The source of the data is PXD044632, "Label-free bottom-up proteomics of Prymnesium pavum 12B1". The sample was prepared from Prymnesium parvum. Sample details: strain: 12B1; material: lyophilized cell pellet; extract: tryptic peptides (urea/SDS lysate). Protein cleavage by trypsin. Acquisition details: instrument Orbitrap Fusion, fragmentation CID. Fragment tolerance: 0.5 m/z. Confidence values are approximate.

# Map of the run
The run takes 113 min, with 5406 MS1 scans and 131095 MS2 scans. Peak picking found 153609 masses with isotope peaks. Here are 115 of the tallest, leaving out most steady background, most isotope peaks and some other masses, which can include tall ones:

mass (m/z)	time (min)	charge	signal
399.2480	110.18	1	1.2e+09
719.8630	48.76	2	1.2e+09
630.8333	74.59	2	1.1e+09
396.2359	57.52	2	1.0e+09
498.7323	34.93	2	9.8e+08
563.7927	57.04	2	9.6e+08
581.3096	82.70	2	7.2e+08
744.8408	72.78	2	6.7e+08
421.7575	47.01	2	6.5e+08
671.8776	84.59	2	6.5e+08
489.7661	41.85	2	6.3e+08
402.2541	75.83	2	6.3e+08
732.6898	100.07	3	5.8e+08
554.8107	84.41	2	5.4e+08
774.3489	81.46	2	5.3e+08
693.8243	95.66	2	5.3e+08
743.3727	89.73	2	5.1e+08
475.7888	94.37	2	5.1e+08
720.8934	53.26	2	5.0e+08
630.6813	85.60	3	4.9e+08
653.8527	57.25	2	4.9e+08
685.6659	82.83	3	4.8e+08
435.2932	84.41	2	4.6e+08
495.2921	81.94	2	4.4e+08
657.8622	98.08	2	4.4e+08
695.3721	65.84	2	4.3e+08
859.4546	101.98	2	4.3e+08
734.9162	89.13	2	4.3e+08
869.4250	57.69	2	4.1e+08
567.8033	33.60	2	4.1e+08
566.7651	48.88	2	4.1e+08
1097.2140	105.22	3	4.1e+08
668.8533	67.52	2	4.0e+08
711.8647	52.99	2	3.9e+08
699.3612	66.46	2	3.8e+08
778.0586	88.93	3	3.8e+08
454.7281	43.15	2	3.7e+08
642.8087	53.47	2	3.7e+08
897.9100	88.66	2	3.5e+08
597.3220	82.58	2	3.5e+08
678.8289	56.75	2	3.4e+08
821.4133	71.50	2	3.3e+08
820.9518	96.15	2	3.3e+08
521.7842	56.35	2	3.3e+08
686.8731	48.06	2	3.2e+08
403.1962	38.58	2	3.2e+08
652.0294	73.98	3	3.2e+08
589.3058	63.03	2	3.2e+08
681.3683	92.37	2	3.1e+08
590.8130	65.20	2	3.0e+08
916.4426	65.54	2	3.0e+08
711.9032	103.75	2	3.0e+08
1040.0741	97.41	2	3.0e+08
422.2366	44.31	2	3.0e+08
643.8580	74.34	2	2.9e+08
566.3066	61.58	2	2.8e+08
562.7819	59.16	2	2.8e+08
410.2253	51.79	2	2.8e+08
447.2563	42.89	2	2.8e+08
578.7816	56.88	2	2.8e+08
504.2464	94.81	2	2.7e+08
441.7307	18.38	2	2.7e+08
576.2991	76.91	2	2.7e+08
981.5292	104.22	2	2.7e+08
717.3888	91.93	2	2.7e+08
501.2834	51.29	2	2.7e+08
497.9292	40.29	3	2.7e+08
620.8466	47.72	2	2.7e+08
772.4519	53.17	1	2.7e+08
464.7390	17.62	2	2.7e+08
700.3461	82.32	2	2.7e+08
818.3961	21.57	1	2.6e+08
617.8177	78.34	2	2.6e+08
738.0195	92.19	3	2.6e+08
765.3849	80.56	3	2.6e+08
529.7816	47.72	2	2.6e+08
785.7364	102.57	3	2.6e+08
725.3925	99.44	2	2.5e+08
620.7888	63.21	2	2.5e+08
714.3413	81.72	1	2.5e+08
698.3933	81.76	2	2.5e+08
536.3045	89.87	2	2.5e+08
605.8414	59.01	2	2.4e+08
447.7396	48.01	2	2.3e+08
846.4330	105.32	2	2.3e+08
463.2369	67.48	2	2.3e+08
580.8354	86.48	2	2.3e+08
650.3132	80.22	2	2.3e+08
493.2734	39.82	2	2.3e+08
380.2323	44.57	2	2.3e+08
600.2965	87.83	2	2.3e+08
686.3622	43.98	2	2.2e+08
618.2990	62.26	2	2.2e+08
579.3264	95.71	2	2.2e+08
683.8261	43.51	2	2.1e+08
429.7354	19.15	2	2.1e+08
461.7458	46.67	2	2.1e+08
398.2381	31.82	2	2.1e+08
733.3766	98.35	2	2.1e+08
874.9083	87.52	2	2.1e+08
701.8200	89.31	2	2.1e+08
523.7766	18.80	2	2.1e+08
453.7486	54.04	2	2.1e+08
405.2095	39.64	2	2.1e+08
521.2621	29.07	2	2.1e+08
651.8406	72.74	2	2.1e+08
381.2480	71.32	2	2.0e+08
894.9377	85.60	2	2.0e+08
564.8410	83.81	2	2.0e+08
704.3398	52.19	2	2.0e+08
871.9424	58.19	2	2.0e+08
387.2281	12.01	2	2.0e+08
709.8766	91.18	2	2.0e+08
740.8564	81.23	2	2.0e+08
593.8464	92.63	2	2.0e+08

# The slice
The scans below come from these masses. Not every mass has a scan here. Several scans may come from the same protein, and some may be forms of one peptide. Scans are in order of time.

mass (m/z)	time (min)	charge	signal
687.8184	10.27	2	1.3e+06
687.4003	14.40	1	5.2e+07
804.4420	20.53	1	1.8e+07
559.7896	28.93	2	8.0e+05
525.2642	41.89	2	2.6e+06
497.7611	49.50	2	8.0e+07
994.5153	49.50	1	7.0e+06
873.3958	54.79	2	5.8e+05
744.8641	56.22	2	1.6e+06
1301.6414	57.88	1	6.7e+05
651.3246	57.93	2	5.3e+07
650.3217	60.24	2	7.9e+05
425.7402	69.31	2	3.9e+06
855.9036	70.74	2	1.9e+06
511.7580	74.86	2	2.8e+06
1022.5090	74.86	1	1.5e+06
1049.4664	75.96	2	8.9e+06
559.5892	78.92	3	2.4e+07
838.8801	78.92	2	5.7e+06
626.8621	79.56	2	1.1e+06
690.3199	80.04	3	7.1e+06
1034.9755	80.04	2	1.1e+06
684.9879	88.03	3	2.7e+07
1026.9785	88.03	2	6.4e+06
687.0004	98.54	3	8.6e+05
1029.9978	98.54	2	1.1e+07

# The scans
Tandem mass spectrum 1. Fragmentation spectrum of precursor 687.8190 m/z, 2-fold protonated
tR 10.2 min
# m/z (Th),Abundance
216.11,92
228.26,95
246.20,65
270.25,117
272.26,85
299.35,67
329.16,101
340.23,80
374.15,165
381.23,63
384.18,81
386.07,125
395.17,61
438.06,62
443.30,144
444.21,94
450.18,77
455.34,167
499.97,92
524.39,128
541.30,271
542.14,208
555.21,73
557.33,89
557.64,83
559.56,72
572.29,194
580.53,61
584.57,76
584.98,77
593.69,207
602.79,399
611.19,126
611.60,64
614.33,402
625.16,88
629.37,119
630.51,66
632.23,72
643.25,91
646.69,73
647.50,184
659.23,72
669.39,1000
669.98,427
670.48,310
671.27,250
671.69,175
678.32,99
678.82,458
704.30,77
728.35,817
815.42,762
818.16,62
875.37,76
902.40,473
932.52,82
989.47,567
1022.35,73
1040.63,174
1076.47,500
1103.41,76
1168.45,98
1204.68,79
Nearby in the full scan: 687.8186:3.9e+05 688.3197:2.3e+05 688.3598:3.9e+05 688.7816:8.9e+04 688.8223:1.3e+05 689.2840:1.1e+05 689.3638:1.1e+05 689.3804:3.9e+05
Candidate peptides:
#1 AVGASSSSGGGGGGGGPR	99%
Protein: ribose-phosphate diphosphokinase (AB1Y20_003267, A0AB34JD79)
Fragment matches: 228.26: b(3), 272.26: y(2), 329.16: y(3), 443.30: y(5), 455.34: b(6)-H2O, 557.33: y(7), 602.79: y(16)(2+), 614.33: y(8), 629.37: b(8)-H2O, 678.82: precursor-H2O(2+), 704.30: b(9), 728.35: y(10), 815.42: y(11), 875.37: b(12), 902.40: y(12), 932.52: b(13), 989.47: y(13), 1076.47: y(14), 1103.41: b(16), 1204.68: y(16)

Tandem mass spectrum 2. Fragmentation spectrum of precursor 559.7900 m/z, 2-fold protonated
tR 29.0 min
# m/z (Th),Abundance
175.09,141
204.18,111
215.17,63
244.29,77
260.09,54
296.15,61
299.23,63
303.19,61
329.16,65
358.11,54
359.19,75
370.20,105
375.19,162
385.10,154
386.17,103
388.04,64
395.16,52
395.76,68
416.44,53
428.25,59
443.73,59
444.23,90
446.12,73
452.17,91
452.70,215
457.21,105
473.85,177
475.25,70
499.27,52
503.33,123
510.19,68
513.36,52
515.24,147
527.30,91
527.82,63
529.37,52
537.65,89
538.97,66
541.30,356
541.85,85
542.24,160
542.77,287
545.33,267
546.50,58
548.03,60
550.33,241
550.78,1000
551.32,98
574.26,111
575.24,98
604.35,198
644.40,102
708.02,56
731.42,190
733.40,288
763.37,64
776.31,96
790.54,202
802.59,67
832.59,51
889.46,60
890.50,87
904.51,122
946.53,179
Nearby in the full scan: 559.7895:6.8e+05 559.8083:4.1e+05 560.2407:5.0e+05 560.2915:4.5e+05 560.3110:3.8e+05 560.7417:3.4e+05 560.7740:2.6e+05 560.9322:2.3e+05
Candidate peptides:
#1 TASGASVEIQR	99%
Protein: K Homology domain-containing protein (AB1Y20_023539, A0AB34JE13)
Fragment matches: 175.09: y(1), 260.09: b(3), 299.23: b(4)-H2O, 303.19: y(2), 370.20: b(5)-H2O, 457.21: b(6)-H2O, 473.85: y(9)(2+), 475.25: b(6), 527.30: y(4)-H2O, 545.33: y(4), 546.50: y(4) 13C, 550.78: precursor-H2O(2+), 574.26: b(7), 644.40: y(5), 731.42: y(6), 802.59: y(7), 946.53: y(9)

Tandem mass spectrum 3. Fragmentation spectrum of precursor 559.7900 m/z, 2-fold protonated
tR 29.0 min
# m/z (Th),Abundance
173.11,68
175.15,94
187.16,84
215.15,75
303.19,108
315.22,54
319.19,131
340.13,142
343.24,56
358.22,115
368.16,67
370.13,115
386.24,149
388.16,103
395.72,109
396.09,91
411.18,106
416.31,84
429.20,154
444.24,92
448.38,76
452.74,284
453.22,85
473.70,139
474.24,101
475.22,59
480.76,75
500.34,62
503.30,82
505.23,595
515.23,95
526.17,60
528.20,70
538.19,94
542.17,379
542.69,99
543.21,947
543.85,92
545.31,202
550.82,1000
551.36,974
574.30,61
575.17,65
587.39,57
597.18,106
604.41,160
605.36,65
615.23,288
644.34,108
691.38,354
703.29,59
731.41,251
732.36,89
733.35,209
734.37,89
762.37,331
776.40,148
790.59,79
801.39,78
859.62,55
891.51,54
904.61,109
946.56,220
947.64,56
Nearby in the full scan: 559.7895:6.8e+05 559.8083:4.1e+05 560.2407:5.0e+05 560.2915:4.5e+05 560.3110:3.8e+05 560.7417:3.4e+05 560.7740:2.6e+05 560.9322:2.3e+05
Same precursor as scan 2 and at about the same time. Recurring here: that scan's b(7), y(1), y(2), y(4), y(5), y(6), y(9) and y(9)(2+).
Candidate peptides:
#1 TASGASVEIQR	99%
Protein: K Homology domain-containing protein (AB1Y20_023539, A0AB34JE13)
Fragment matches: 173.11: b(2), 175.15: y(1), 303.19: y(2), 370.13: b(5)-H2O, 388.16: b(5), 416.31: y(3), 473.70: y(9)(2+), 528.20: y(4)-NH3, 545.31: y(4), 550.82: precursor-H2O(2+), 574.30: b(7), 644.34: y(5), 703.29: b(8), 731.41: y(6), 732.36: y(6) 13C, 859.62: y(8), 946.56: y(9), 947.64: y(9) 13C

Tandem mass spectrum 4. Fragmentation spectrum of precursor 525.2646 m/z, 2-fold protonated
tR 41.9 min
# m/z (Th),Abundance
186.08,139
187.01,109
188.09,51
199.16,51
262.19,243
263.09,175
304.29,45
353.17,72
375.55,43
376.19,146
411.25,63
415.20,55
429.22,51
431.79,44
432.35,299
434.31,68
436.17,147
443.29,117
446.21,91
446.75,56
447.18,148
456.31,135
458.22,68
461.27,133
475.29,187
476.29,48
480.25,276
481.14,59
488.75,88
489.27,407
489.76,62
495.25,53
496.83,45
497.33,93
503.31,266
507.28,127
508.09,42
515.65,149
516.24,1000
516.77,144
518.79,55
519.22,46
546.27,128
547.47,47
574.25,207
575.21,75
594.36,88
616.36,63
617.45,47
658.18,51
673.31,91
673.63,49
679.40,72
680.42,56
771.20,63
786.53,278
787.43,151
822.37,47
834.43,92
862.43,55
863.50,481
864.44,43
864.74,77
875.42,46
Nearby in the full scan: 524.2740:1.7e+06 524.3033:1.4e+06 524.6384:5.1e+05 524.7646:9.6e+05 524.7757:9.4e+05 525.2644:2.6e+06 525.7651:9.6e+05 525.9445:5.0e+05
Candidate peptides:
#1 MMLVAGNANK via the M+1 peak	98%
Protein: ribose-phosphate diphosphokinase (AB1Y20_003267, A0AB34JD79)
Fragment matches: 263.09: b(2), 376.19: b(3), 429.22: y(4)-NH3, 446.21: y(4), 447.18: a(4), 475.29: b(4), 476.29: b(4) 13C, 503.31: y(5), 516.24: precursor-H2O(2+), 546.27: b(5), 547.47: b(5) 13C, 574.25: y(6), 575.21: y(6) 13C, 673.31: y(7), 786.53: y(8), 787.43: y(8) 13C

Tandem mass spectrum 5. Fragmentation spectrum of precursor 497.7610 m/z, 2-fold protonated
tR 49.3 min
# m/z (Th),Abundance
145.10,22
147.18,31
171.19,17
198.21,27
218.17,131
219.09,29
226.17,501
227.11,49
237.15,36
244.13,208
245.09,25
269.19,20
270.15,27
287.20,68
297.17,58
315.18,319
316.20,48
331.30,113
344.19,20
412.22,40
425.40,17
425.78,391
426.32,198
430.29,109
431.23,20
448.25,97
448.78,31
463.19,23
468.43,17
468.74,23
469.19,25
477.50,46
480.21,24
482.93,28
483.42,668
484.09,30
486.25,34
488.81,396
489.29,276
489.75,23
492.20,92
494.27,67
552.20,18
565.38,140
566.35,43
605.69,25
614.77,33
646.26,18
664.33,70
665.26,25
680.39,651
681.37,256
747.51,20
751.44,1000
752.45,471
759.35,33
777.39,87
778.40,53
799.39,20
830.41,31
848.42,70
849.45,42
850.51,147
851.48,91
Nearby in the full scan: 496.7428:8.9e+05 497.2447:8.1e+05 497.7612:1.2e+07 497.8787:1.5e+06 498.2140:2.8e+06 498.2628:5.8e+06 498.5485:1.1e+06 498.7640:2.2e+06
Candidate peptides:
#1 GSVADAYLAK	99%
Protein: GS catalytic domain-containing protein (AB1Y20_014018, A0AB34II45)
Fragment matches: 145.10: b(2), 147.18: y(1), 218.17: y(2), 226.17: b(3)-H2O, 244.13: b(3), 287.20: a(4), 297.17: b(4)-H2O, 315.18: b(4), 331.30: y(3), 412.22: b(5)-H2O, 425.78: y(8)(2+), 430.29: b(5), 431.23: b(5) 13C, 488.81: precursor-H2O(2+), 494.27: y(4), 565.38: y(5), 566.35: y(5) 13C, 646.26: b(7)-H2O, 664.33: b(7), 665.26: b(7) 13C, 680.39: y(6), 681.37: y(6) 13C, 751.44: y(7), 752.45: y(7) 13C, 759.35: b(8)-H2O, 777.39: b(8), 778.40: b(8) 13C, 830.41: b(9)-H2O, 848.42: b(9), 849.45: b(9) 13C, 850.51: y(8), 851.48: y(8) 13C

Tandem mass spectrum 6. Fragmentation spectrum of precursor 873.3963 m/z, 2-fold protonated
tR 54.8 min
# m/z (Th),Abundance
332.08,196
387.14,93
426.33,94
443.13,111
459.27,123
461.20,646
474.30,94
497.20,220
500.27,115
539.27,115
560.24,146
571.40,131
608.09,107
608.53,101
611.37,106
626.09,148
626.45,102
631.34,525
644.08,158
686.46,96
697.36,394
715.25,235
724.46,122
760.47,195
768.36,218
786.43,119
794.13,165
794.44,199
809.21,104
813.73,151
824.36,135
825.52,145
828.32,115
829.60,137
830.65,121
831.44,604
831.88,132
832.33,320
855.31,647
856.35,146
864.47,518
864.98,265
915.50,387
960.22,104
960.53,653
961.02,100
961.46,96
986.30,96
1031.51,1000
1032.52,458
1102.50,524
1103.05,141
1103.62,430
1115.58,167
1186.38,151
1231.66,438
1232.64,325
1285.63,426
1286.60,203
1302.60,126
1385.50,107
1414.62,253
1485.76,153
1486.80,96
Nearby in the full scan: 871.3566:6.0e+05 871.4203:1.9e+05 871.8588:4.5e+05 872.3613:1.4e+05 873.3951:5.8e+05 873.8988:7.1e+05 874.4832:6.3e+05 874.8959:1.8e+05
Candidate peptides:
#1 ASGGGGGAEAAEAEAVEAGGK	99%
Protein: RNA helicase (AB1Y20_018312, A0AB34JNG2)
Fragment matches: 332.08: y(4), 387.14: b(6), 426.33: b(7)-H2O, 461.20: y(5), 497.20: b(8)-H2O, 560.24: y(6), 626.45: b(9)-H2O, 631.34: y(7), 644.08: b(9), 697.36: b(10)-H2O, 715.25: b(10), 760.47: y(8), 768.36: b(11)-H2O, 786.43: b(11), 794.44: y(19)(2+), 831.44: y(9), 864.47: precursor-H2O(2+), 915.50: b(12), 960.53: y(10), 986.30: b(13), 1031.51: y(11), 1032.52: y(11) 13C, 1102.50: y(12), 1115.58: b(14), 1186.38: b(15), 1231.66: y(13), 1232.64: y(13) 13C, 1285.63: b(16), 1286.60: b(16) 13C, 1302.60: y(14), 1414.62: b(17), 1485.76: b(18), 1486.80: b(18) 13C

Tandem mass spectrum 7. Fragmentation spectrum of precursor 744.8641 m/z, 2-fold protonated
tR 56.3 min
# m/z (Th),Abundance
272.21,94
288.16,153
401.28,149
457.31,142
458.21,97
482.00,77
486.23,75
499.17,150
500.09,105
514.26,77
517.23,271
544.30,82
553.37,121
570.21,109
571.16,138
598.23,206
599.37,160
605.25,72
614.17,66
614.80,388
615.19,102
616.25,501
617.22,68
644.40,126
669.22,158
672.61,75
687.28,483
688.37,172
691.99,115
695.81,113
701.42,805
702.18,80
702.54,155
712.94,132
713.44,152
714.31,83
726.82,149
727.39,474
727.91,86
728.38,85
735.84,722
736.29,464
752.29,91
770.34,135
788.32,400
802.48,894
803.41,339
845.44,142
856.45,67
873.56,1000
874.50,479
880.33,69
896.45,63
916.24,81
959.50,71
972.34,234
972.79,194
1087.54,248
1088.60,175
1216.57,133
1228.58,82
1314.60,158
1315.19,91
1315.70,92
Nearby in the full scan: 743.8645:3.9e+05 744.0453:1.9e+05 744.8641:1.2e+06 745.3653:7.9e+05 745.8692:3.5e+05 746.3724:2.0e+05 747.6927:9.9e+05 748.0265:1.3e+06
Candidate peptides:
#1 SGQEDVATGNELIR	99%
Protein: K Homology domain-containing protein (AB1Y20_023539, A0AB34JE13)
Fragment matches: 288.16: y(2), 401.28: y(3), 499.17: b(5)-H2O, 517.23: b(5), 544.30: y(10)(2+), 598.23: b(6)-H2O, 616.25: b(6), 617.22: b(6) 13C, 644.40: y(5), 669.22: b(7)-H2O, 687.28: b(7), 688.37: b(7) 13C, 701.42: y(6), 735.84: precursor-H2O(2+), 770.34: b(8)-H2O, 788.32: b(8), 802.48: y(7), 803.41: y(7) 13C, 845.44: b(9), 856.45: y(8)-NH3, 873.56: y(8), 874.50: y(8) 13C, 959.50: b(10), 1087.54: y(10), 1088.60: y(10) 13C, 1216.57: y(11), 1314.60: b(13)

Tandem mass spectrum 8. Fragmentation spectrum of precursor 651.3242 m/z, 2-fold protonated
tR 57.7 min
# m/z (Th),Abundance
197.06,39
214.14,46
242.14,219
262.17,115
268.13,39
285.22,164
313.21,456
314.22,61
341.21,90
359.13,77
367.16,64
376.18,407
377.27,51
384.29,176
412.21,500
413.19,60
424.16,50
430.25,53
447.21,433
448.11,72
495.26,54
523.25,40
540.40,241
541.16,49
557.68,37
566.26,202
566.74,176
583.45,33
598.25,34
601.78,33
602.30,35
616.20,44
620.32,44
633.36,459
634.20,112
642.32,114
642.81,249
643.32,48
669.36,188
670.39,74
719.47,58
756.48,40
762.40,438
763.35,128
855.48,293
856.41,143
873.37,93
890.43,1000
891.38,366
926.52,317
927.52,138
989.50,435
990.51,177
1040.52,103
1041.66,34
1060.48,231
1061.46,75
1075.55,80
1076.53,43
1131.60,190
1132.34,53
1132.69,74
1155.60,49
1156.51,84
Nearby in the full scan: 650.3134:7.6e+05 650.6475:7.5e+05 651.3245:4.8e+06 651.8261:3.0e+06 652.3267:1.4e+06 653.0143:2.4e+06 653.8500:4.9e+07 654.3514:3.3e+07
Candidate peptides:
#1 VAAAVQEWANDK	99%
Protein: GS catalytic domain-containing protein (AB1Y20_014018, A0AB34II45)
Fragment matches: 214.14: a(3), 242.14: b(3), 262.17: y(2), 285.22: a(4), 313.21: b(4), 359.13: y(3)-NH3, 376.18: y(3), 377.27: y(3) 13C, 384.29: a(5), 412.21: b(5), 413.19: b(5) 13C, 430.25: y(4)-NH3, 447.21: y(4), 448.11: y(4) 13C, 495.26: y(8)(2+), 523.25: b(6)-NH3, 540.40: b(6), 566.26: y(10)(2+), 601.78: y(11)(2+), 633.36: y(5), 634.20: y(5) 13C, 642.32: precursor-H2O(2+), 669.36: b(7), 670.39: b(7) 13C, 762.40: y(6), 763.35: y(6) 13C, 855.48: b(8), 856.41: b(8) 13C, 873.37: y(7)-NH3, 890.43: y(7), 891.38: y(7) 13C, 926.52: b(9), 927.52: b(9) 13C, 989.50: y(8), 990.51: y(8) 13C, 1040.52: b(10), 1041.66: b(10) 13C, 1060.48: y(9), 1061.46: y(9) 13C, 1131.60: y(10), 1155.60: b(11)

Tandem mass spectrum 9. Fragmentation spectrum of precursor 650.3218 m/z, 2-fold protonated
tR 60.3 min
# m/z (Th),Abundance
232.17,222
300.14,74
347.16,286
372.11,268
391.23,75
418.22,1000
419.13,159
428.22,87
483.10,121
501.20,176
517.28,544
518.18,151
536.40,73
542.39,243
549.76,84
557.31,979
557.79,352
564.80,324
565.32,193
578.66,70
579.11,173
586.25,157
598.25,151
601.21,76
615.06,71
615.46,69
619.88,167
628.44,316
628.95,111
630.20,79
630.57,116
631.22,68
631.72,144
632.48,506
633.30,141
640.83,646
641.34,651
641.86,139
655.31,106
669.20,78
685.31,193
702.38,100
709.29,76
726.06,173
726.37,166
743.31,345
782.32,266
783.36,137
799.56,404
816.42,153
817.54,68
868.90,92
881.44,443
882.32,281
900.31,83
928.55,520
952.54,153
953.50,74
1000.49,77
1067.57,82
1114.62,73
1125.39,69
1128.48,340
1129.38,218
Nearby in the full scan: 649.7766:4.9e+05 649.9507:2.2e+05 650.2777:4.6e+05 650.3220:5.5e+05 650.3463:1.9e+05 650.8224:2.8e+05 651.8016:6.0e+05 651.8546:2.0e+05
Candidate peptides:
#1 NAWENGAPSVVR	99%
Protein: K Homology domain-containing protein (AB1Y20_023539, A0AB34JE13)
Fragment matches: 372.11: b(3), 391.23: y(8)-H2O(2+), 483.10: b(4)-H2O, 501.20: b(4), 557.31: y(5), 557.79: y(10)(2+), 598.25: b(5)-NH3, 615.06: b(5), 628.44: y(6), 641.34: precursor-H2O(2+), 655.31: b(6)-NH3, 685.31: y(7), 726.37: b(7)-NH3, 743.31: b(7), 799.56: y(8), 928.55: y(9), 1114.62: y(10), 1125.39: b(11)

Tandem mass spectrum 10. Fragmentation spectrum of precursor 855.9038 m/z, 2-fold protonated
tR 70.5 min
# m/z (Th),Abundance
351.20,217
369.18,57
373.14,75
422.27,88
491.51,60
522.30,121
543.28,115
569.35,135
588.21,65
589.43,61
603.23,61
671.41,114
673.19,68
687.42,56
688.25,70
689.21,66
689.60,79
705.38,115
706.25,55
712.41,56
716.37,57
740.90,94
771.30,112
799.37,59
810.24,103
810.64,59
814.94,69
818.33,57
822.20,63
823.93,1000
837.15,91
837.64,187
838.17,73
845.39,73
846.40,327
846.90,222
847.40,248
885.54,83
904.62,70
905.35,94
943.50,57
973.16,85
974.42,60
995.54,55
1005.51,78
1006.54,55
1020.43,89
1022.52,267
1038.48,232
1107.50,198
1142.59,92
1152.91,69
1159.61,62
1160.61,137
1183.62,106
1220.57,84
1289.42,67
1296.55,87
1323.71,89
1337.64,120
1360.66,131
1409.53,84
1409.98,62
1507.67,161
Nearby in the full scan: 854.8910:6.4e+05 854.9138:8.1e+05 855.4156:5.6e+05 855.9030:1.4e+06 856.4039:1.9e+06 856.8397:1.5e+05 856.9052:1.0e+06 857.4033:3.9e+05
Candidate peptides:
#1 LGMSGQVHNAM[+15.9949]FAFGK	90%
#2 LGM[+15.9949]SGQVHNAMFAFGK	5%
Protein: GS catalytic domain-containing protein (AB1Y20_014018, A0AB34II45)
Fragment matches, taking the likeliest candidate: 351.20: y(3), 422.27: y(4), 569.35: y(5), 673.19: b(7), 705.38: y(13)(2+), 716.37: y(6), 799.37: y(15)(2+), 846.90: precursor-H2O(2+), 995.54: b(10), 1020.43: y(9)-H2O, 1038.48: y(9), 1142.59: b(11), 1360.66: b(13), 1409.53: y(13), 1507.67: b(14)

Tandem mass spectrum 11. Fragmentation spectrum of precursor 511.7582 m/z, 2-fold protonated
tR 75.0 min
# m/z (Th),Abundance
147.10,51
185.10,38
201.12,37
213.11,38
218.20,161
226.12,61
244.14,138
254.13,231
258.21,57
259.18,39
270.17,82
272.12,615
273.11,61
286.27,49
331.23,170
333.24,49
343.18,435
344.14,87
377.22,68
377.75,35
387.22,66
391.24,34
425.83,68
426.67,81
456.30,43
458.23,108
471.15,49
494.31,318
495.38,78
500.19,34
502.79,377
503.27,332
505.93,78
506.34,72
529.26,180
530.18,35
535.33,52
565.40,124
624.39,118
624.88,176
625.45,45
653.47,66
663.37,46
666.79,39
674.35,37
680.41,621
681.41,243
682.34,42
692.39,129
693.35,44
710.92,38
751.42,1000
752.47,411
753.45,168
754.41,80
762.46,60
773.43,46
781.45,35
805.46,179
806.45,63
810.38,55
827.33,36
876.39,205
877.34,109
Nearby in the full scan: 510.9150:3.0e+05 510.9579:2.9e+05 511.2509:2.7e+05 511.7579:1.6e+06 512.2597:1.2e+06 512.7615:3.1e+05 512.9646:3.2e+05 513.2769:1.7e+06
Against scan 5, the neutral mass is about 27.99 Da heavier. The peaks in common include scan 5's y(1), y(2), y(3), y(4), y(5), y(6), y(7) and y(8)(2+). Shifted by that mass: scan 5's b(3) to 272.12, b(4) to 343.18, b(5) to 458.23, b(7) to 692.39, b(8) to 805.46.
Candidate peptides:
#1 [+27.9949]-GSVADAYLAK	90%
Protein: GS catalytic domain-containing protein (AB1Y20_014018, A0AB34II45)
Fragment matches: 147.10: y(1), 201.12: y(2)-NH3, 218.20: y(2), 244.14: a(3), 254.13: b(3)-H2O, 272.12: b(3), 331.23: y(3), 343.18: b(4), 425.83: y(8)(2+), 458.23: b(5), 494.31: y(4), 495.38: y(4) 13C, 502.79: precursor-H2O(2+), 529.26: b(6), 530.18: b(6) 13C, 565.40: y(5), 663.37: y(6)-NH3, 674.35: b(7)-H2O, 680.41: y(6), 681.41: y(6) 13C, 692.39: b(7), 693.35: b(7) 13C, 751.42: y(7), 752.47: y(7) 13C, 805.46: b(8), 806.45: b(8) 13C, 876.39: b(9), 877.34: b(9) 13C

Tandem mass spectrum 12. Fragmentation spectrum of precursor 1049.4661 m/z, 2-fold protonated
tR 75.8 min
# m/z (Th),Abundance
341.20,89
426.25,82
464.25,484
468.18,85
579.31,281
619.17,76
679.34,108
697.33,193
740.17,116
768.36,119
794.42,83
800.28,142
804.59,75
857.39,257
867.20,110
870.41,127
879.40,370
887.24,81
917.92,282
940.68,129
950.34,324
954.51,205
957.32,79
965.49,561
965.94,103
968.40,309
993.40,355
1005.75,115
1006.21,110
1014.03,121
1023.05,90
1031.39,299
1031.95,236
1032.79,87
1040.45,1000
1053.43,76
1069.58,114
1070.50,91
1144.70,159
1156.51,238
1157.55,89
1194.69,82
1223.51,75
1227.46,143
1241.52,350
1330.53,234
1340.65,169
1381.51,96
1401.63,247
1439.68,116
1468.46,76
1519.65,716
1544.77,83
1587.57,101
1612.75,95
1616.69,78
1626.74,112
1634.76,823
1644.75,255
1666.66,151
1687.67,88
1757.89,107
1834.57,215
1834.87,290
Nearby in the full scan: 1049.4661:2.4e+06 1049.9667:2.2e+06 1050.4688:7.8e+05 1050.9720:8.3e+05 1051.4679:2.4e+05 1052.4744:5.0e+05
Candidate peptides: no confident match

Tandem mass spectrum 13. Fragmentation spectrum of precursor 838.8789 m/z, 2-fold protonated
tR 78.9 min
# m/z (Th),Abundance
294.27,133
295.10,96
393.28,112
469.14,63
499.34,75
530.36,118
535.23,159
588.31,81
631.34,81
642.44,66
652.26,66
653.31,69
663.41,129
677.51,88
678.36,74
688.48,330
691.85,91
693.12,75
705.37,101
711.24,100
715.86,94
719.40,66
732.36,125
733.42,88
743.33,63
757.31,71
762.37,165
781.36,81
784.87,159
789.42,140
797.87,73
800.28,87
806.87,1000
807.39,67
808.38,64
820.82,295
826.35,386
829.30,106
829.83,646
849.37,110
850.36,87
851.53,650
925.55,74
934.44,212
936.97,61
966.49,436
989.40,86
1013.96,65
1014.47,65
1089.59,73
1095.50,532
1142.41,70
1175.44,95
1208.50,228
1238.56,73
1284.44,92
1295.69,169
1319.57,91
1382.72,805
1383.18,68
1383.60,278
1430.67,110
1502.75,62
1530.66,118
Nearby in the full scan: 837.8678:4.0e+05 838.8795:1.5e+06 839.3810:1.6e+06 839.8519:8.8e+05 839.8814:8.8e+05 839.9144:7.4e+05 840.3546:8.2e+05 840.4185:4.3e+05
Candidate peptides:
#1 FM[+15.9949]SSLEDYGTHVFK	99%
Protein: GS catalytic domain-containing protein (AB1Y20_014018, A0AB34II45)
Fragment matches: 294.27: y(2), 295.10: b(2), 393.28: y(3), 469.14: b(4), 530.36: y(4), 631.34: y(5), 688.48: y(6), 691.85: y(12)(2+), 711.24: b(6), 826.35: b(7), 829.83: precursor-H2O(2+), 851.53: y(7), 966.49: y(8), 989.40: b(8), 1095.50: y(9), 1208.50: y(10), 1284.44: b(11), 1295.69: y(11), 1382.72: y(12), 1502.75: a(13), 1530.66: b(13)

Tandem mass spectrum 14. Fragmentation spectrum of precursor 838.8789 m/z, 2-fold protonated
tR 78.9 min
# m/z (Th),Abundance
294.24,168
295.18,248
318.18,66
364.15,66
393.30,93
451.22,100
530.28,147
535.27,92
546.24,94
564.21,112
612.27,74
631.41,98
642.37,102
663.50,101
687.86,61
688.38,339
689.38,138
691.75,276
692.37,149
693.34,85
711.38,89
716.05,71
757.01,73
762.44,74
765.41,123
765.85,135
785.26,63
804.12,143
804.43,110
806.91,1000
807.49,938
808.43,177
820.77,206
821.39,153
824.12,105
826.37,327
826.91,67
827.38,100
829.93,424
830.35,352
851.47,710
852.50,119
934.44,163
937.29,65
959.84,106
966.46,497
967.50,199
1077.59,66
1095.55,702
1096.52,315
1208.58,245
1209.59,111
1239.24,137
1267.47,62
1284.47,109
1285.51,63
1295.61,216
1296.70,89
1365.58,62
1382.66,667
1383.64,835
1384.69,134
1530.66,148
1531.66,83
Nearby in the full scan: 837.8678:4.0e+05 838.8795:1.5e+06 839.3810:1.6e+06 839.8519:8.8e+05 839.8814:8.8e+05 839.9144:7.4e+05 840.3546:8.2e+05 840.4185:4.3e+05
The same precursor as scan 13 and at about the same time. Shared peaks include scan 13's y(6), y(7), y(8), y(9), y(10), y(11), y(12) and y(12)(2+).
Candidate peptides:
#1 FM[+15.9949]SSLEDYGTHVFK	99%
Protein: GS catalytic domain-containing protein (AB1Y20_014018, A0AB34II45)
Fragment matches: 294.24: y(2), 295.18: b(2), 364.15: b(3)-H2O, 393.30: y(3), 451.22: b(4)-H2O, 530.28: y(4), 564.21: b(5)-H2O, 631.41: y(5), 688.38: y(6), 689.38: y(6) 13C, 691.75: y(12)(2+), 711.38: b(6), 765.41: y(13)(2+), 826.37: b(7), 829.93: precursor-H2O(2+), 851.47: y(7), 852.50: y(7) 13C, 966.46: y(8), 967.50: y(8) 13C, 1077.59: y(9)-H2O, 1095.55: y(9), 1096.52: y(9) 13C, 1208.58: y(10), 1209.59: y(10) 13C, 1267.47: b(11)-NH3, 1284.47: b(11), 1285.51: b(11) 13C, 1295.61: y(11), 1296.70: y(11) 13C, 1382.66: y(12), 1383.64: b(12), 1384.69: b(12) 13C, 1530.66: b(13), 1531.66: b(13) 13C

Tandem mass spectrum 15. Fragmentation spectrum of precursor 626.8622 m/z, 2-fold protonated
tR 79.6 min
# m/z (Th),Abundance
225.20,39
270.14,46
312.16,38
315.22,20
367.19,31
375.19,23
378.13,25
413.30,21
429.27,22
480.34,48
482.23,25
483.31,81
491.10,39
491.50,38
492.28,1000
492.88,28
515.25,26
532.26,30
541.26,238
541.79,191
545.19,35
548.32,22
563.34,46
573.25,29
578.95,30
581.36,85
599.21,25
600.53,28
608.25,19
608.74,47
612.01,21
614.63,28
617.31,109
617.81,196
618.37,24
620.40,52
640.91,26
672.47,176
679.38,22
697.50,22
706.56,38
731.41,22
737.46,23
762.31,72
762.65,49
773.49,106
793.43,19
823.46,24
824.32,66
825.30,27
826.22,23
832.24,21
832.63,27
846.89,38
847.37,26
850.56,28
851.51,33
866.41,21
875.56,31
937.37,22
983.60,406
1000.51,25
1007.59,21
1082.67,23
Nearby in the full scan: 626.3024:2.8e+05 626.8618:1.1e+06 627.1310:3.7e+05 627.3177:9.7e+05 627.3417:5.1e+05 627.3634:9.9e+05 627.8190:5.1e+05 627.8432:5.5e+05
Candidate peptides:
#1 LGVPLTPATIDR	99%
Protein: ribose-phosphate diphosphokinase (AB1Y20_003267, A0AB34JD79)
Fragment matches: 270.14: b(3), 367.19: b(4), 480.34: b(5), 483.31: y(9)-H2O(2+), 492.28: y(9)(2+), 541.79: y(10)(2+), 563.34: b(6)-H2O, 581.36: b(6), 617.81: precursor-H2O(2+), 672.47: y(6), 731.41: b(8)-H2O, 773.49: y(7), 850.56: b(9), 983.60: y(9), 1082.67: y(10)

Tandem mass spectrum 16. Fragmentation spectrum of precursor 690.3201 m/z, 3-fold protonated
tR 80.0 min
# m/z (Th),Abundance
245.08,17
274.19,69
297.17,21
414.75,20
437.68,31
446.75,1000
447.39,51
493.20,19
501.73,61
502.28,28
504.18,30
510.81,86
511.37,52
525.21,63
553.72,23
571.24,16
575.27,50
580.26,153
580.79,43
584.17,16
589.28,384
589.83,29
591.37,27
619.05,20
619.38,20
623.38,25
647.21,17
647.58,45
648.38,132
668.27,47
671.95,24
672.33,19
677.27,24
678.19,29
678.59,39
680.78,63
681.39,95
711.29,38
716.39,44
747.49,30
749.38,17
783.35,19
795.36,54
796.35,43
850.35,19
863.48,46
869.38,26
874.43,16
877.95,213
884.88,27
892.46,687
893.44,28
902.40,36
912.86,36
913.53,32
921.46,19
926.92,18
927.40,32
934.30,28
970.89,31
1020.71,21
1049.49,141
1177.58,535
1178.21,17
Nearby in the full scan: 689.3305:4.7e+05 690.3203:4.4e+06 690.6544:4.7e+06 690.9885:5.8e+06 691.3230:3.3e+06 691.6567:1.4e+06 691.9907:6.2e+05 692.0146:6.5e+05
Candidate peptides:
#1 GASVYTHWFQPM[+15.9949]GSTEVR	99%
Protein: GS catalytic domain-containing protein (AB1Y20_014018, A0AB34II45)
Fragment matches: 274.19: y(2), 297.17: b(4)-H2O, 446.75: y(8)(2+), 510.81: y(9)(2+), 589.28: b(10)(2+), 591.37: y(5), 648.38: y(6), 677.27: y(11)(2+), 711.29: b(12)(2+), 716.39: b(7), 795.36: y(7), 877.95: y(14)(2+), 892.46: y(8), 893.44: y(8) 13C, 902.40: b(8), 927.40: y(15)(2+), 970.89: y(16)(2+), 1049.49: b(9), 1177.58: b(10)

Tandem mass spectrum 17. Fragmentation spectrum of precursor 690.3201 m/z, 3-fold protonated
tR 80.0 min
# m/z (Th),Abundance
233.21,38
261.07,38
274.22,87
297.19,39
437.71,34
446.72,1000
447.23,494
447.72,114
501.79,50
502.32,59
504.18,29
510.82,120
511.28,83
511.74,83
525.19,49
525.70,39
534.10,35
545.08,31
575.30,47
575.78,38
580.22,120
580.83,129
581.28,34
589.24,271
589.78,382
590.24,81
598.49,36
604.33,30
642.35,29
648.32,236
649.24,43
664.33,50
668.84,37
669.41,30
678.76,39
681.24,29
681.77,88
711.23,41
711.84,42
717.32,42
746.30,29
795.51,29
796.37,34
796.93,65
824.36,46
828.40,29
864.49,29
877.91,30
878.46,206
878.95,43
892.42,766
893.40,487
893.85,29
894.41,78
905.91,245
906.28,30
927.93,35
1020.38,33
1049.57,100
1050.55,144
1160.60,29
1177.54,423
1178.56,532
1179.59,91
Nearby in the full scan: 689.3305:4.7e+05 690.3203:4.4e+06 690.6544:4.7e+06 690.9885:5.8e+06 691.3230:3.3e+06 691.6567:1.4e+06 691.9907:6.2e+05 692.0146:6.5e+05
The same precursor as scan 16 and at about the same time. Recurring here: scan 16's b(12)(2+), y(2), y(6), y(7), y(8), y(8)(2+), y(9)(2+) and y(14)(2+).
Candidate peptides:
#1 GASVYTHWFQPM[+15.9949]GSTEVR	99%
Protein: GS catalytic domain-containing protein (AB1Y20_014018, A0AB34II45)
Fragment matches: 274.22: y(2), 297.19: b(4)-H2O, 446.72: y(8)(2+), 501.79: y(9)-H2O(2+), 504.18: y(4), 510.82: y(9)(2+), 589.24: b(10)(2+), 648.32: y(6), 649.24: y(6) 13C, 711.23: b(12)(2+), 795.51: y(7), 796.37: y(13)(2+), 877.91: y(14)(2+), 892.42: y(8), 893.40: y(8) 13C, 1020.38: y(9), 1049.57: b(9), 1177.54: b(10)

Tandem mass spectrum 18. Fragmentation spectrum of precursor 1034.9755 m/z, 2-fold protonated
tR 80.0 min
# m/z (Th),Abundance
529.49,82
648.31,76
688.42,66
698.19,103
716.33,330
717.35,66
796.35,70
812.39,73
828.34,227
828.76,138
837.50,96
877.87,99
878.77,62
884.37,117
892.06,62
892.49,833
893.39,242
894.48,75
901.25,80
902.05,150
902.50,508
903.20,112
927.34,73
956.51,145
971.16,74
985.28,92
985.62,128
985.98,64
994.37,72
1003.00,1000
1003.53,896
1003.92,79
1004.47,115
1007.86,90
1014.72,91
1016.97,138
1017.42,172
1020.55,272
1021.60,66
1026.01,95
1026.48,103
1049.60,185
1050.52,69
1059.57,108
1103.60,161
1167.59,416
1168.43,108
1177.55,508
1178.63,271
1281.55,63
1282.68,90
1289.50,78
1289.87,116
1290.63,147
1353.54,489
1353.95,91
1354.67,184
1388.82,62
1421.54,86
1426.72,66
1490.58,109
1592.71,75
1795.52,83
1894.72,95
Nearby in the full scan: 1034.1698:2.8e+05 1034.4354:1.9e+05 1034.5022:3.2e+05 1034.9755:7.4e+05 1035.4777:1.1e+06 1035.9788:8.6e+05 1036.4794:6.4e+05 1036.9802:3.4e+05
The same neutral mass as scan 16, at another charge and at about the same time. The peaks in common include that scan's b(8), b(9), b(10), y(6), y(8), y(14)(2+), y(15)(2+) and y(16)(2+).
Candidate peptides:
#1 GASVYTHWFQPM[+15.9949]GSTEVR	99%
Protein: GS catalytic domain-containing protein (AB1Y20_014018, A0AB34II45)
Fragment matches: 648.31: y(6), 688.42: a(7), 716.33: b(7), 717.35: b(7) 13C, 796.35: y(13)(2+), 877.87: y(14)(2+), 884.37: b(8)-H2O, 892.49: y(8), 893.39: y(8) 13C, 902.50: b(8), 927.34: y(15)(2+), 971.16: y(16)(2+), 1003.53: y(9)-NH3, 1020.55: y(9), 1026.01: precursor-H2O(2+), 1049.60: b(9), 1050.52: b(9) 13C, 1167.59: y(10), 1168.43: y(10) 13C, 1177.55: b(10), 1178.63: b(10) 13C, 1353.54: y(11), 1421.54: b(12), 1490.58: y(12)

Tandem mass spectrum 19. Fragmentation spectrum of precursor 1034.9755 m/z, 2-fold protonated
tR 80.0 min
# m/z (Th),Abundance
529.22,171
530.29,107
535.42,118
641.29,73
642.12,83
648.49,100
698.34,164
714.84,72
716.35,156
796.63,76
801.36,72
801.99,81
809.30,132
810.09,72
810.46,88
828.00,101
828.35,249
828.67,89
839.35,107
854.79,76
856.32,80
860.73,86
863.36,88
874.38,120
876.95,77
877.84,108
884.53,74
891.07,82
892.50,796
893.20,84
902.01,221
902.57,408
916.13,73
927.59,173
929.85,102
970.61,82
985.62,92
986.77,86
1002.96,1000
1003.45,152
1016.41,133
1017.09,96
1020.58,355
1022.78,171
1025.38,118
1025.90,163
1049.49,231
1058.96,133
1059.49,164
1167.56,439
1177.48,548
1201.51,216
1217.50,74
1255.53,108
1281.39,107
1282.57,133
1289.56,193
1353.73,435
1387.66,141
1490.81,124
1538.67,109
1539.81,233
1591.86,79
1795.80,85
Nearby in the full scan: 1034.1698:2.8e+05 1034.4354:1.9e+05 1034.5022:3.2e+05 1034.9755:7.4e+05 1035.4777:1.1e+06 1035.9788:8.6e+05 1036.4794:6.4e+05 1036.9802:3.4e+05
The same precursor as scan 18 and at about the same time. The peaks in common include that scan's y(8), y(9), y(10), y(11), y(12), y(13)(2+), y(14)(2+) and y(15)(2+).
Candidate peptides:
#1 GASVYTHWFQPM[+15.9949]GSTEVR	99%
Protein: GS catalytic domain-containing protein (AB1Y20_014018, A0AB34II45)
Fragment matches: 648.49: y(6), 698.34: b(7)-H2O, 716.35: b(7), 796.63: y(13)(2+), 874.38: a(8) or y(8)-H2O, 877.84: y(14)(2+), 884.53: b(8)-H2O, 892.50: y(8), 902.57: b(8), 927.59: y(15)(2+), 1003.45: y(9)-NH3, 1020.58: y(9), 1025.90: precursor-H2O(2+), 1049.49: b(9), 1167.56: y(10), 1177.48: b(10), 1353.73: y(11), 1490.81: y(12), 1591.86: y(13), 1795.80: b(16)

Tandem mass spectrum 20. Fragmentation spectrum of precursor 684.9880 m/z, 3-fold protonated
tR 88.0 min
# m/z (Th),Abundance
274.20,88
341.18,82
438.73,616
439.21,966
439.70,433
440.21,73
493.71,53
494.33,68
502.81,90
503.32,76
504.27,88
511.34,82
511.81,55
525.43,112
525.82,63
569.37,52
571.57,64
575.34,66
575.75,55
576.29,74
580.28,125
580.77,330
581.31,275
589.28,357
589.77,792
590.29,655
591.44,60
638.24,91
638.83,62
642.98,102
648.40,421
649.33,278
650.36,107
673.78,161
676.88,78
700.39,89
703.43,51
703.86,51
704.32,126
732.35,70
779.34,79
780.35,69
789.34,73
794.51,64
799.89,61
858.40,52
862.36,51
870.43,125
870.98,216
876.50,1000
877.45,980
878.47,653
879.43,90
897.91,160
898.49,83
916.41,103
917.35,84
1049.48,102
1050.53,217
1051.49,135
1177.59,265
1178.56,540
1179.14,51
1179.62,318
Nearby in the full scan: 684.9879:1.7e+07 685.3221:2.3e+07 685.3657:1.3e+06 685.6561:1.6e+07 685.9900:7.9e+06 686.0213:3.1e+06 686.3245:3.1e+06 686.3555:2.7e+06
Relative to scan 18, the neutral mass is about 15.99 Da lighter. Shared peaks include scan 18's b(9), b(10) and y(6). Shifted by that mass: scan 18's y(8) to 876.50.
Candidate peptides:
#1 GASVYTHWFQPMGSTEVR	90%
Protein: GS catalytic domain-containing protein (AB1Y20_014018, A0AB34II45)
Fragment matches: 274.20: y(2), 438.73: y(8)(2+), 502.81: y(9)(2+), 504.27: y(4), 525.43: b(9)(2+), 576.29: y(10)(2+), 580.28: b(10)-H2O(2+) or y(14)(3+), 589.77: b(10)(2+), 638.24: b(11)(2+), 648.40: y(6), 703.43: b(12)(2+), 779.34: y(7), 858.40: y(8)-H2O, 876.50: y(8), 1049.48: b(9), 1177.59: b(10)

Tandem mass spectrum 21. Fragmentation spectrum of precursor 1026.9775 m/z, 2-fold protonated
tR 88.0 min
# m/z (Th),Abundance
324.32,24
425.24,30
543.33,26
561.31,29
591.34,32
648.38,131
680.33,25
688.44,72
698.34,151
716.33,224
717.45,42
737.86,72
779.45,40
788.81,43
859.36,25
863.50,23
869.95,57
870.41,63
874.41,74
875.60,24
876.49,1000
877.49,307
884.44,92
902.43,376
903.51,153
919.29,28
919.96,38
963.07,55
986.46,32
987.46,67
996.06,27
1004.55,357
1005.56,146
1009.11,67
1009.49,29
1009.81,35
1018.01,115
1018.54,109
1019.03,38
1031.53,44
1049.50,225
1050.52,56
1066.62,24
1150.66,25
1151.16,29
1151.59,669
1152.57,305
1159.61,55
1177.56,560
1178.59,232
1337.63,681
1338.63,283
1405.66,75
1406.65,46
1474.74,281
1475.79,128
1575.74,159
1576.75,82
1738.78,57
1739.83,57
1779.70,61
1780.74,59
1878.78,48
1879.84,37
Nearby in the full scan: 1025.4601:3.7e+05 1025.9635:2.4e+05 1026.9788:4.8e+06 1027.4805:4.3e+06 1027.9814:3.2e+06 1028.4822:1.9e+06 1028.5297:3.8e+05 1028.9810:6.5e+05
The same neutral mass as scan 20, in a different charge state and at about the same time. The peaks in common include scan 20's b(9), b(10), y(6), y(7) and y(8).
Candidate peptides:
#1 GASVYTHWFQPMGSTEVR	99%
Protein: GS catalytic domain-containing protein (AB1Y20_014018, A0AB34II45)
Fragment matches: 561.31: b(6)-H2O, 591.34: y(5), 648.38: y(6), 688.44: a(7), 698.34: b(7)-H2O, 716.33: b(7), 717.45: b(7) 13C, 737.86: y(12)(2+), 779.45: y(7), 859.36: y(8)-NH3, 869.95: y(14)(2+), 874.41: a(8), 876.49: y(8), 877.49: y(8) 13C, 884.44: b(8)-H2O, 902.43: b(8), 903.51: b(8) 13C, 963.07: y(16)(2+), 986.46: y(9)-H2O, 987.46: y(9)-NH3, 1004.55: y(9), 1005.56: y(9) 13C, 1018.01: precursor-H2O(2+), 1031.53: b(9)-H2O, 1049.50: b(9), 1050.52: b(9) 13C, 1151.59: y(10), 1152.57: y(10) 13C, 1159.61: b(10)-H2O, 1177.56: b(10), 1178.59: b(10) 13C, 1337.63: y(11), 1338.63: y(11) 13C, 1405.66: b(12), 1406.65: b(12) 13C, 1474.74: y(12), 1475.79: y(12) 13C, 1575.74: y(13), 1576.75: y(13) 13C, 1738.78: y(14), 1739.83: y(14) 13C, 1779.70: b(16), 1780.74: b(16) 13C, 1878.78: b(17), 1879.84: b(17) 13C

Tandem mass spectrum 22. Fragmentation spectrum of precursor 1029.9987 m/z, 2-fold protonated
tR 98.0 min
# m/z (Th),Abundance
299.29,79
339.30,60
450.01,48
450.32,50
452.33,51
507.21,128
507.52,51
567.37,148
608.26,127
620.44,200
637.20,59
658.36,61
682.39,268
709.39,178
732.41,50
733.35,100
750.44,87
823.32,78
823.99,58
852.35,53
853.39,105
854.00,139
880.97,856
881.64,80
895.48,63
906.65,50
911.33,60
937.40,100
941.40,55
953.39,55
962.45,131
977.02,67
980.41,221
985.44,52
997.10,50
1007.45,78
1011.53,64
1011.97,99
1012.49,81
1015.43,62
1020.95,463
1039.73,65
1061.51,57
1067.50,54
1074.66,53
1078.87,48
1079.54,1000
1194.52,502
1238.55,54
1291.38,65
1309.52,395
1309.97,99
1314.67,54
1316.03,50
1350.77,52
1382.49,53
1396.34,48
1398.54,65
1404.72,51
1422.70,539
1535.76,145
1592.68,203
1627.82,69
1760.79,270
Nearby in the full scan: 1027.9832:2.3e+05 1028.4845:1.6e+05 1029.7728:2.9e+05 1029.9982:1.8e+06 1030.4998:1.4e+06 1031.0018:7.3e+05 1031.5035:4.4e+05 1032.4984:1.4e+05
Candidate peptides:
#1 QGLPAGLLDDPSWTSTSADK	99%
Protein: GS catalytic domain-containing protein (AB1Y20_014018, A0AB34II45)
Fragment matches: 299.29: b(3), 450.32: b(5)-NH3, 507.21: b(6)-NH3, 608.26: y(6), 620.44: b(7)-NH3, 637.20: b(7), 709.39: y(7), 732.41: b(8)-H2O, 733.35: b(8)-NH3, 750.44: b(8), 880.97: y(17)(2+), 895.48: y(8), 937.40: y(18)(2+), 962.45: b(10)-H2O, 980.41: b(10), 1020.95: precursor-H2O(2+), 1061.51: y(10)-H2O, 1079.54: y(10), 1194.52: y(11), 1309.52: y(12), 1350.77: b(13), 1404.72: y(13)-H2O, 1422.70: y(13), 1535.76: y(14), 1592.68: y(15), 1760.79: y(17)

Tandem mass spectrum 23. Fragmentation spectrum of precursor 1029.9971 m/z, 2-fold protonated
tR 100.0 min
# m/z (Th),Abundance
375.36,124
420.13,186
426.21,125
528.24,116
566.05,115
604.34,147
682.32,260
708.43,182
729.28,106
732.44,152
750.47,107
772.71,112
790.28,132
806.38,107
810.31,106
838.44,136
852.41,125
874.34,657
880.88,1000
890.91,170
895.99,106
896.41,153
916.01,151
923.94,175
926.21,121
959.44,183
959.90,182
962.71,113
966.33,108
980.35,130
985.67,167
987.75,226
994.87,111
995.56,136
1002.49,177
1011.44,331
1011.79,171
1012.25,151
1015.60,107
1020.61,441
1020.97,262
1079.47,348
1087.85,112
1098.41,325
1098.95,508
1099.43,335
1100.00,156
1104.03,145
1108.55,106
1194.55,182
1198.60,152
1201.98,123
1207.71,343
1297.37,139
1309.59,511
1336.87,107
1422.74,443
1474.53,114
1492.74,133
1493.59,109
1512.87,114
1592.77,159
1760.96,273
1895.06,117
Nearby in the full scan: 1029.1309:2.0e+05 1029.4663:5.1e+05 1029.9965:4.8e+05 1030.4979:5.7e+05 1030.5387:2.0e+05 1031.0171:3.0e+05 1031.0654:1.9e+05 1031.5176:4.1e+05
The same precursor as scan 22, but 2 min later. Shared peaks include scan 22's b(10), y(10), y(11), y(12), y(13), y(15), y(17) and y(17)(2+).
Candidate peptides:
#1 QGLPAGLLDDPSWTSTSADK	90%
Protein: GS catalytic domain-containing protein (AB1Y20_014018, A0AB34II45)
Fragment matches: 420.13: y(4), 732.44: b(8)-H2O, 750.47: b(8), 880.88: y(17)(2+), 966.33: y(19)(2+), 980.35: b(10), 1020.61: precursor-H2O(2+), 1079.47: y(10), 1194.55: y(11), 1309.59: y(12), 1422.74: y(13), 1592.77: y(15), 1760.96: y(17), 1895.06: b(19)-H2O

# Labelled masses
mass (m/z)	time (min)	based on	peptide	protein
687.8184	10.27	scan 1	AVGASSSSGGGGGGGGPR	ribose-phosphate diphosphokinase (A0AB34JD79)
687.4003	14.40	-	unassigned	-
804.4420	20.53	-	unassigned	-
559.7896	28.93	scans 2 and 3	TASGASVEIQR	K Homology domain-containing protein (A0AB34JE13)
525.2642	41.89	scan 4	MMLVAGNANK via the M+1 peak	ribose-phosphate diphosphokinase (A0AB34JD79)
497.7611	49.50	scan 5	GSVADAYLAK	GS catalytic domain-containing protein (A0AB34II45)
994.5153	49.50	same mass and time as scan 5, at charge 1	GSVADAYLAK	GS catalytic domain-containing protein (A0AB34II45)
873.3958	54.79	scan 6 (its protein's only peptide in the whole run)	ASGGGGGAEAAEAEAVEAGGK	RNA helicase (A0AB34JNG2) (rests on one peptide)
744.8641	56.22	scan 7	SGQEDVATGNELIR	K Homology domain-containing protein (A0AB34JE13)
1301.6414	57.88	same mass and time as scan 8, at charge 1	VAAAVQEWANDK	GS catalytic domain-containing protein (A0AB34II45)
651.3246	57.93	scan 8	VAAAVQEWANDK	GS catalytic domain-containing protein (A0AB34II45)
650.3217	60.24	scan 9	NAWENGAPSVVR	K Homology domain-containing protein (A0AB34JE13)
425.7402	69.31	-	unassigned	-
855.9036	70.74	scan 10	LGMSGQVHNAM[+15.9949]FAFGK (site uncertain)	GS catalytic domain-containing protein (A0AB34II45)
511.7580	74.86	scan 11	[+27.9949]-GSVADAYLAK	GS catalytic domain-containing protein (A0AB34II45)
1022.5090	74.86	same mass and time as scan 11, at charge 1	[+27.9949]-GSVADAYLAK	GS catalytic domain-containing protein (A0AB34II45)
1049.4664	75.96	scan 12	unassigned	-
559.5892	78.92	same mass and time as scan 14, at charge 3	FM[+15.9949]SSLEDYGTHVFK	GS catalytic domain-containing protein (A0AB34II45)
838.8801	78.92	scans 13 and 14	FM[+15.9949]SSLEDYGTHVFK	GS catalytic domain-containing protein (A0AB34II45)
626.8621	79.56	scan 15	LGVPLTPATIDR	ribose-phosphate diphosphokinase (A0AB34JD79)
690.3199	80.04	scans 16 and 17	GASVYTHWFQPM[+15.9949]GSTEVR	GS catalytic domain-containing protein (A0AB34II45)
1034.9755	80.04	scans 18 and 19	GASVYTHWFQPM[+15.9949]GSTEVR	GS catalytic domain-containing protein (A0AB34II45)
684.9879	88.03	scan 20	GASVYTHWFQPMGSTEVR	GS catalytic domain-containing protein (A0AB34II45)
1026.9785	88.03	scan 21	GASVYTHWFQPMGSTEVR	GS catalytic domain-containing protein (A0AB34II45)
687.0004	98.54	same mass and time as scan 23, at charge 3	QGLPAGLLDDPSWTSTSADK	GS catalytic domain-containing protein (A0AB34II45)
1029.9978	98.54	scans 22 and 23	QGLPAGLLDDPSWTSTSADK	GS catalytic domain-containing protein (A0AB34II45)

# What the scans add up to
- Scans 1, 4 and 15: 3 peptides of ribose-phosphate diphosphokinase (AB1Y20_003267, A0AB34JD79). These scans cover residues 185-212 and 222-233 of its 531 residues.
- Scans 2, 3, 7 and 9: 3 peptides of K Homology domain-containing protein (AB1Y20_023539, A0AB34JE13). These scans cover residues 29-39, 159-170 and 343-356 of its 695 residues.
- Scans 5, 8, 10, 11, 13, 14, 16, 17, 18, 19, 20, 21, 22 and 23: 6 peptides of GS catalytic domain-containing protein (AB1Y20_014018, A0AB34II45). These scans cover residues 28-117 of its 707 residues.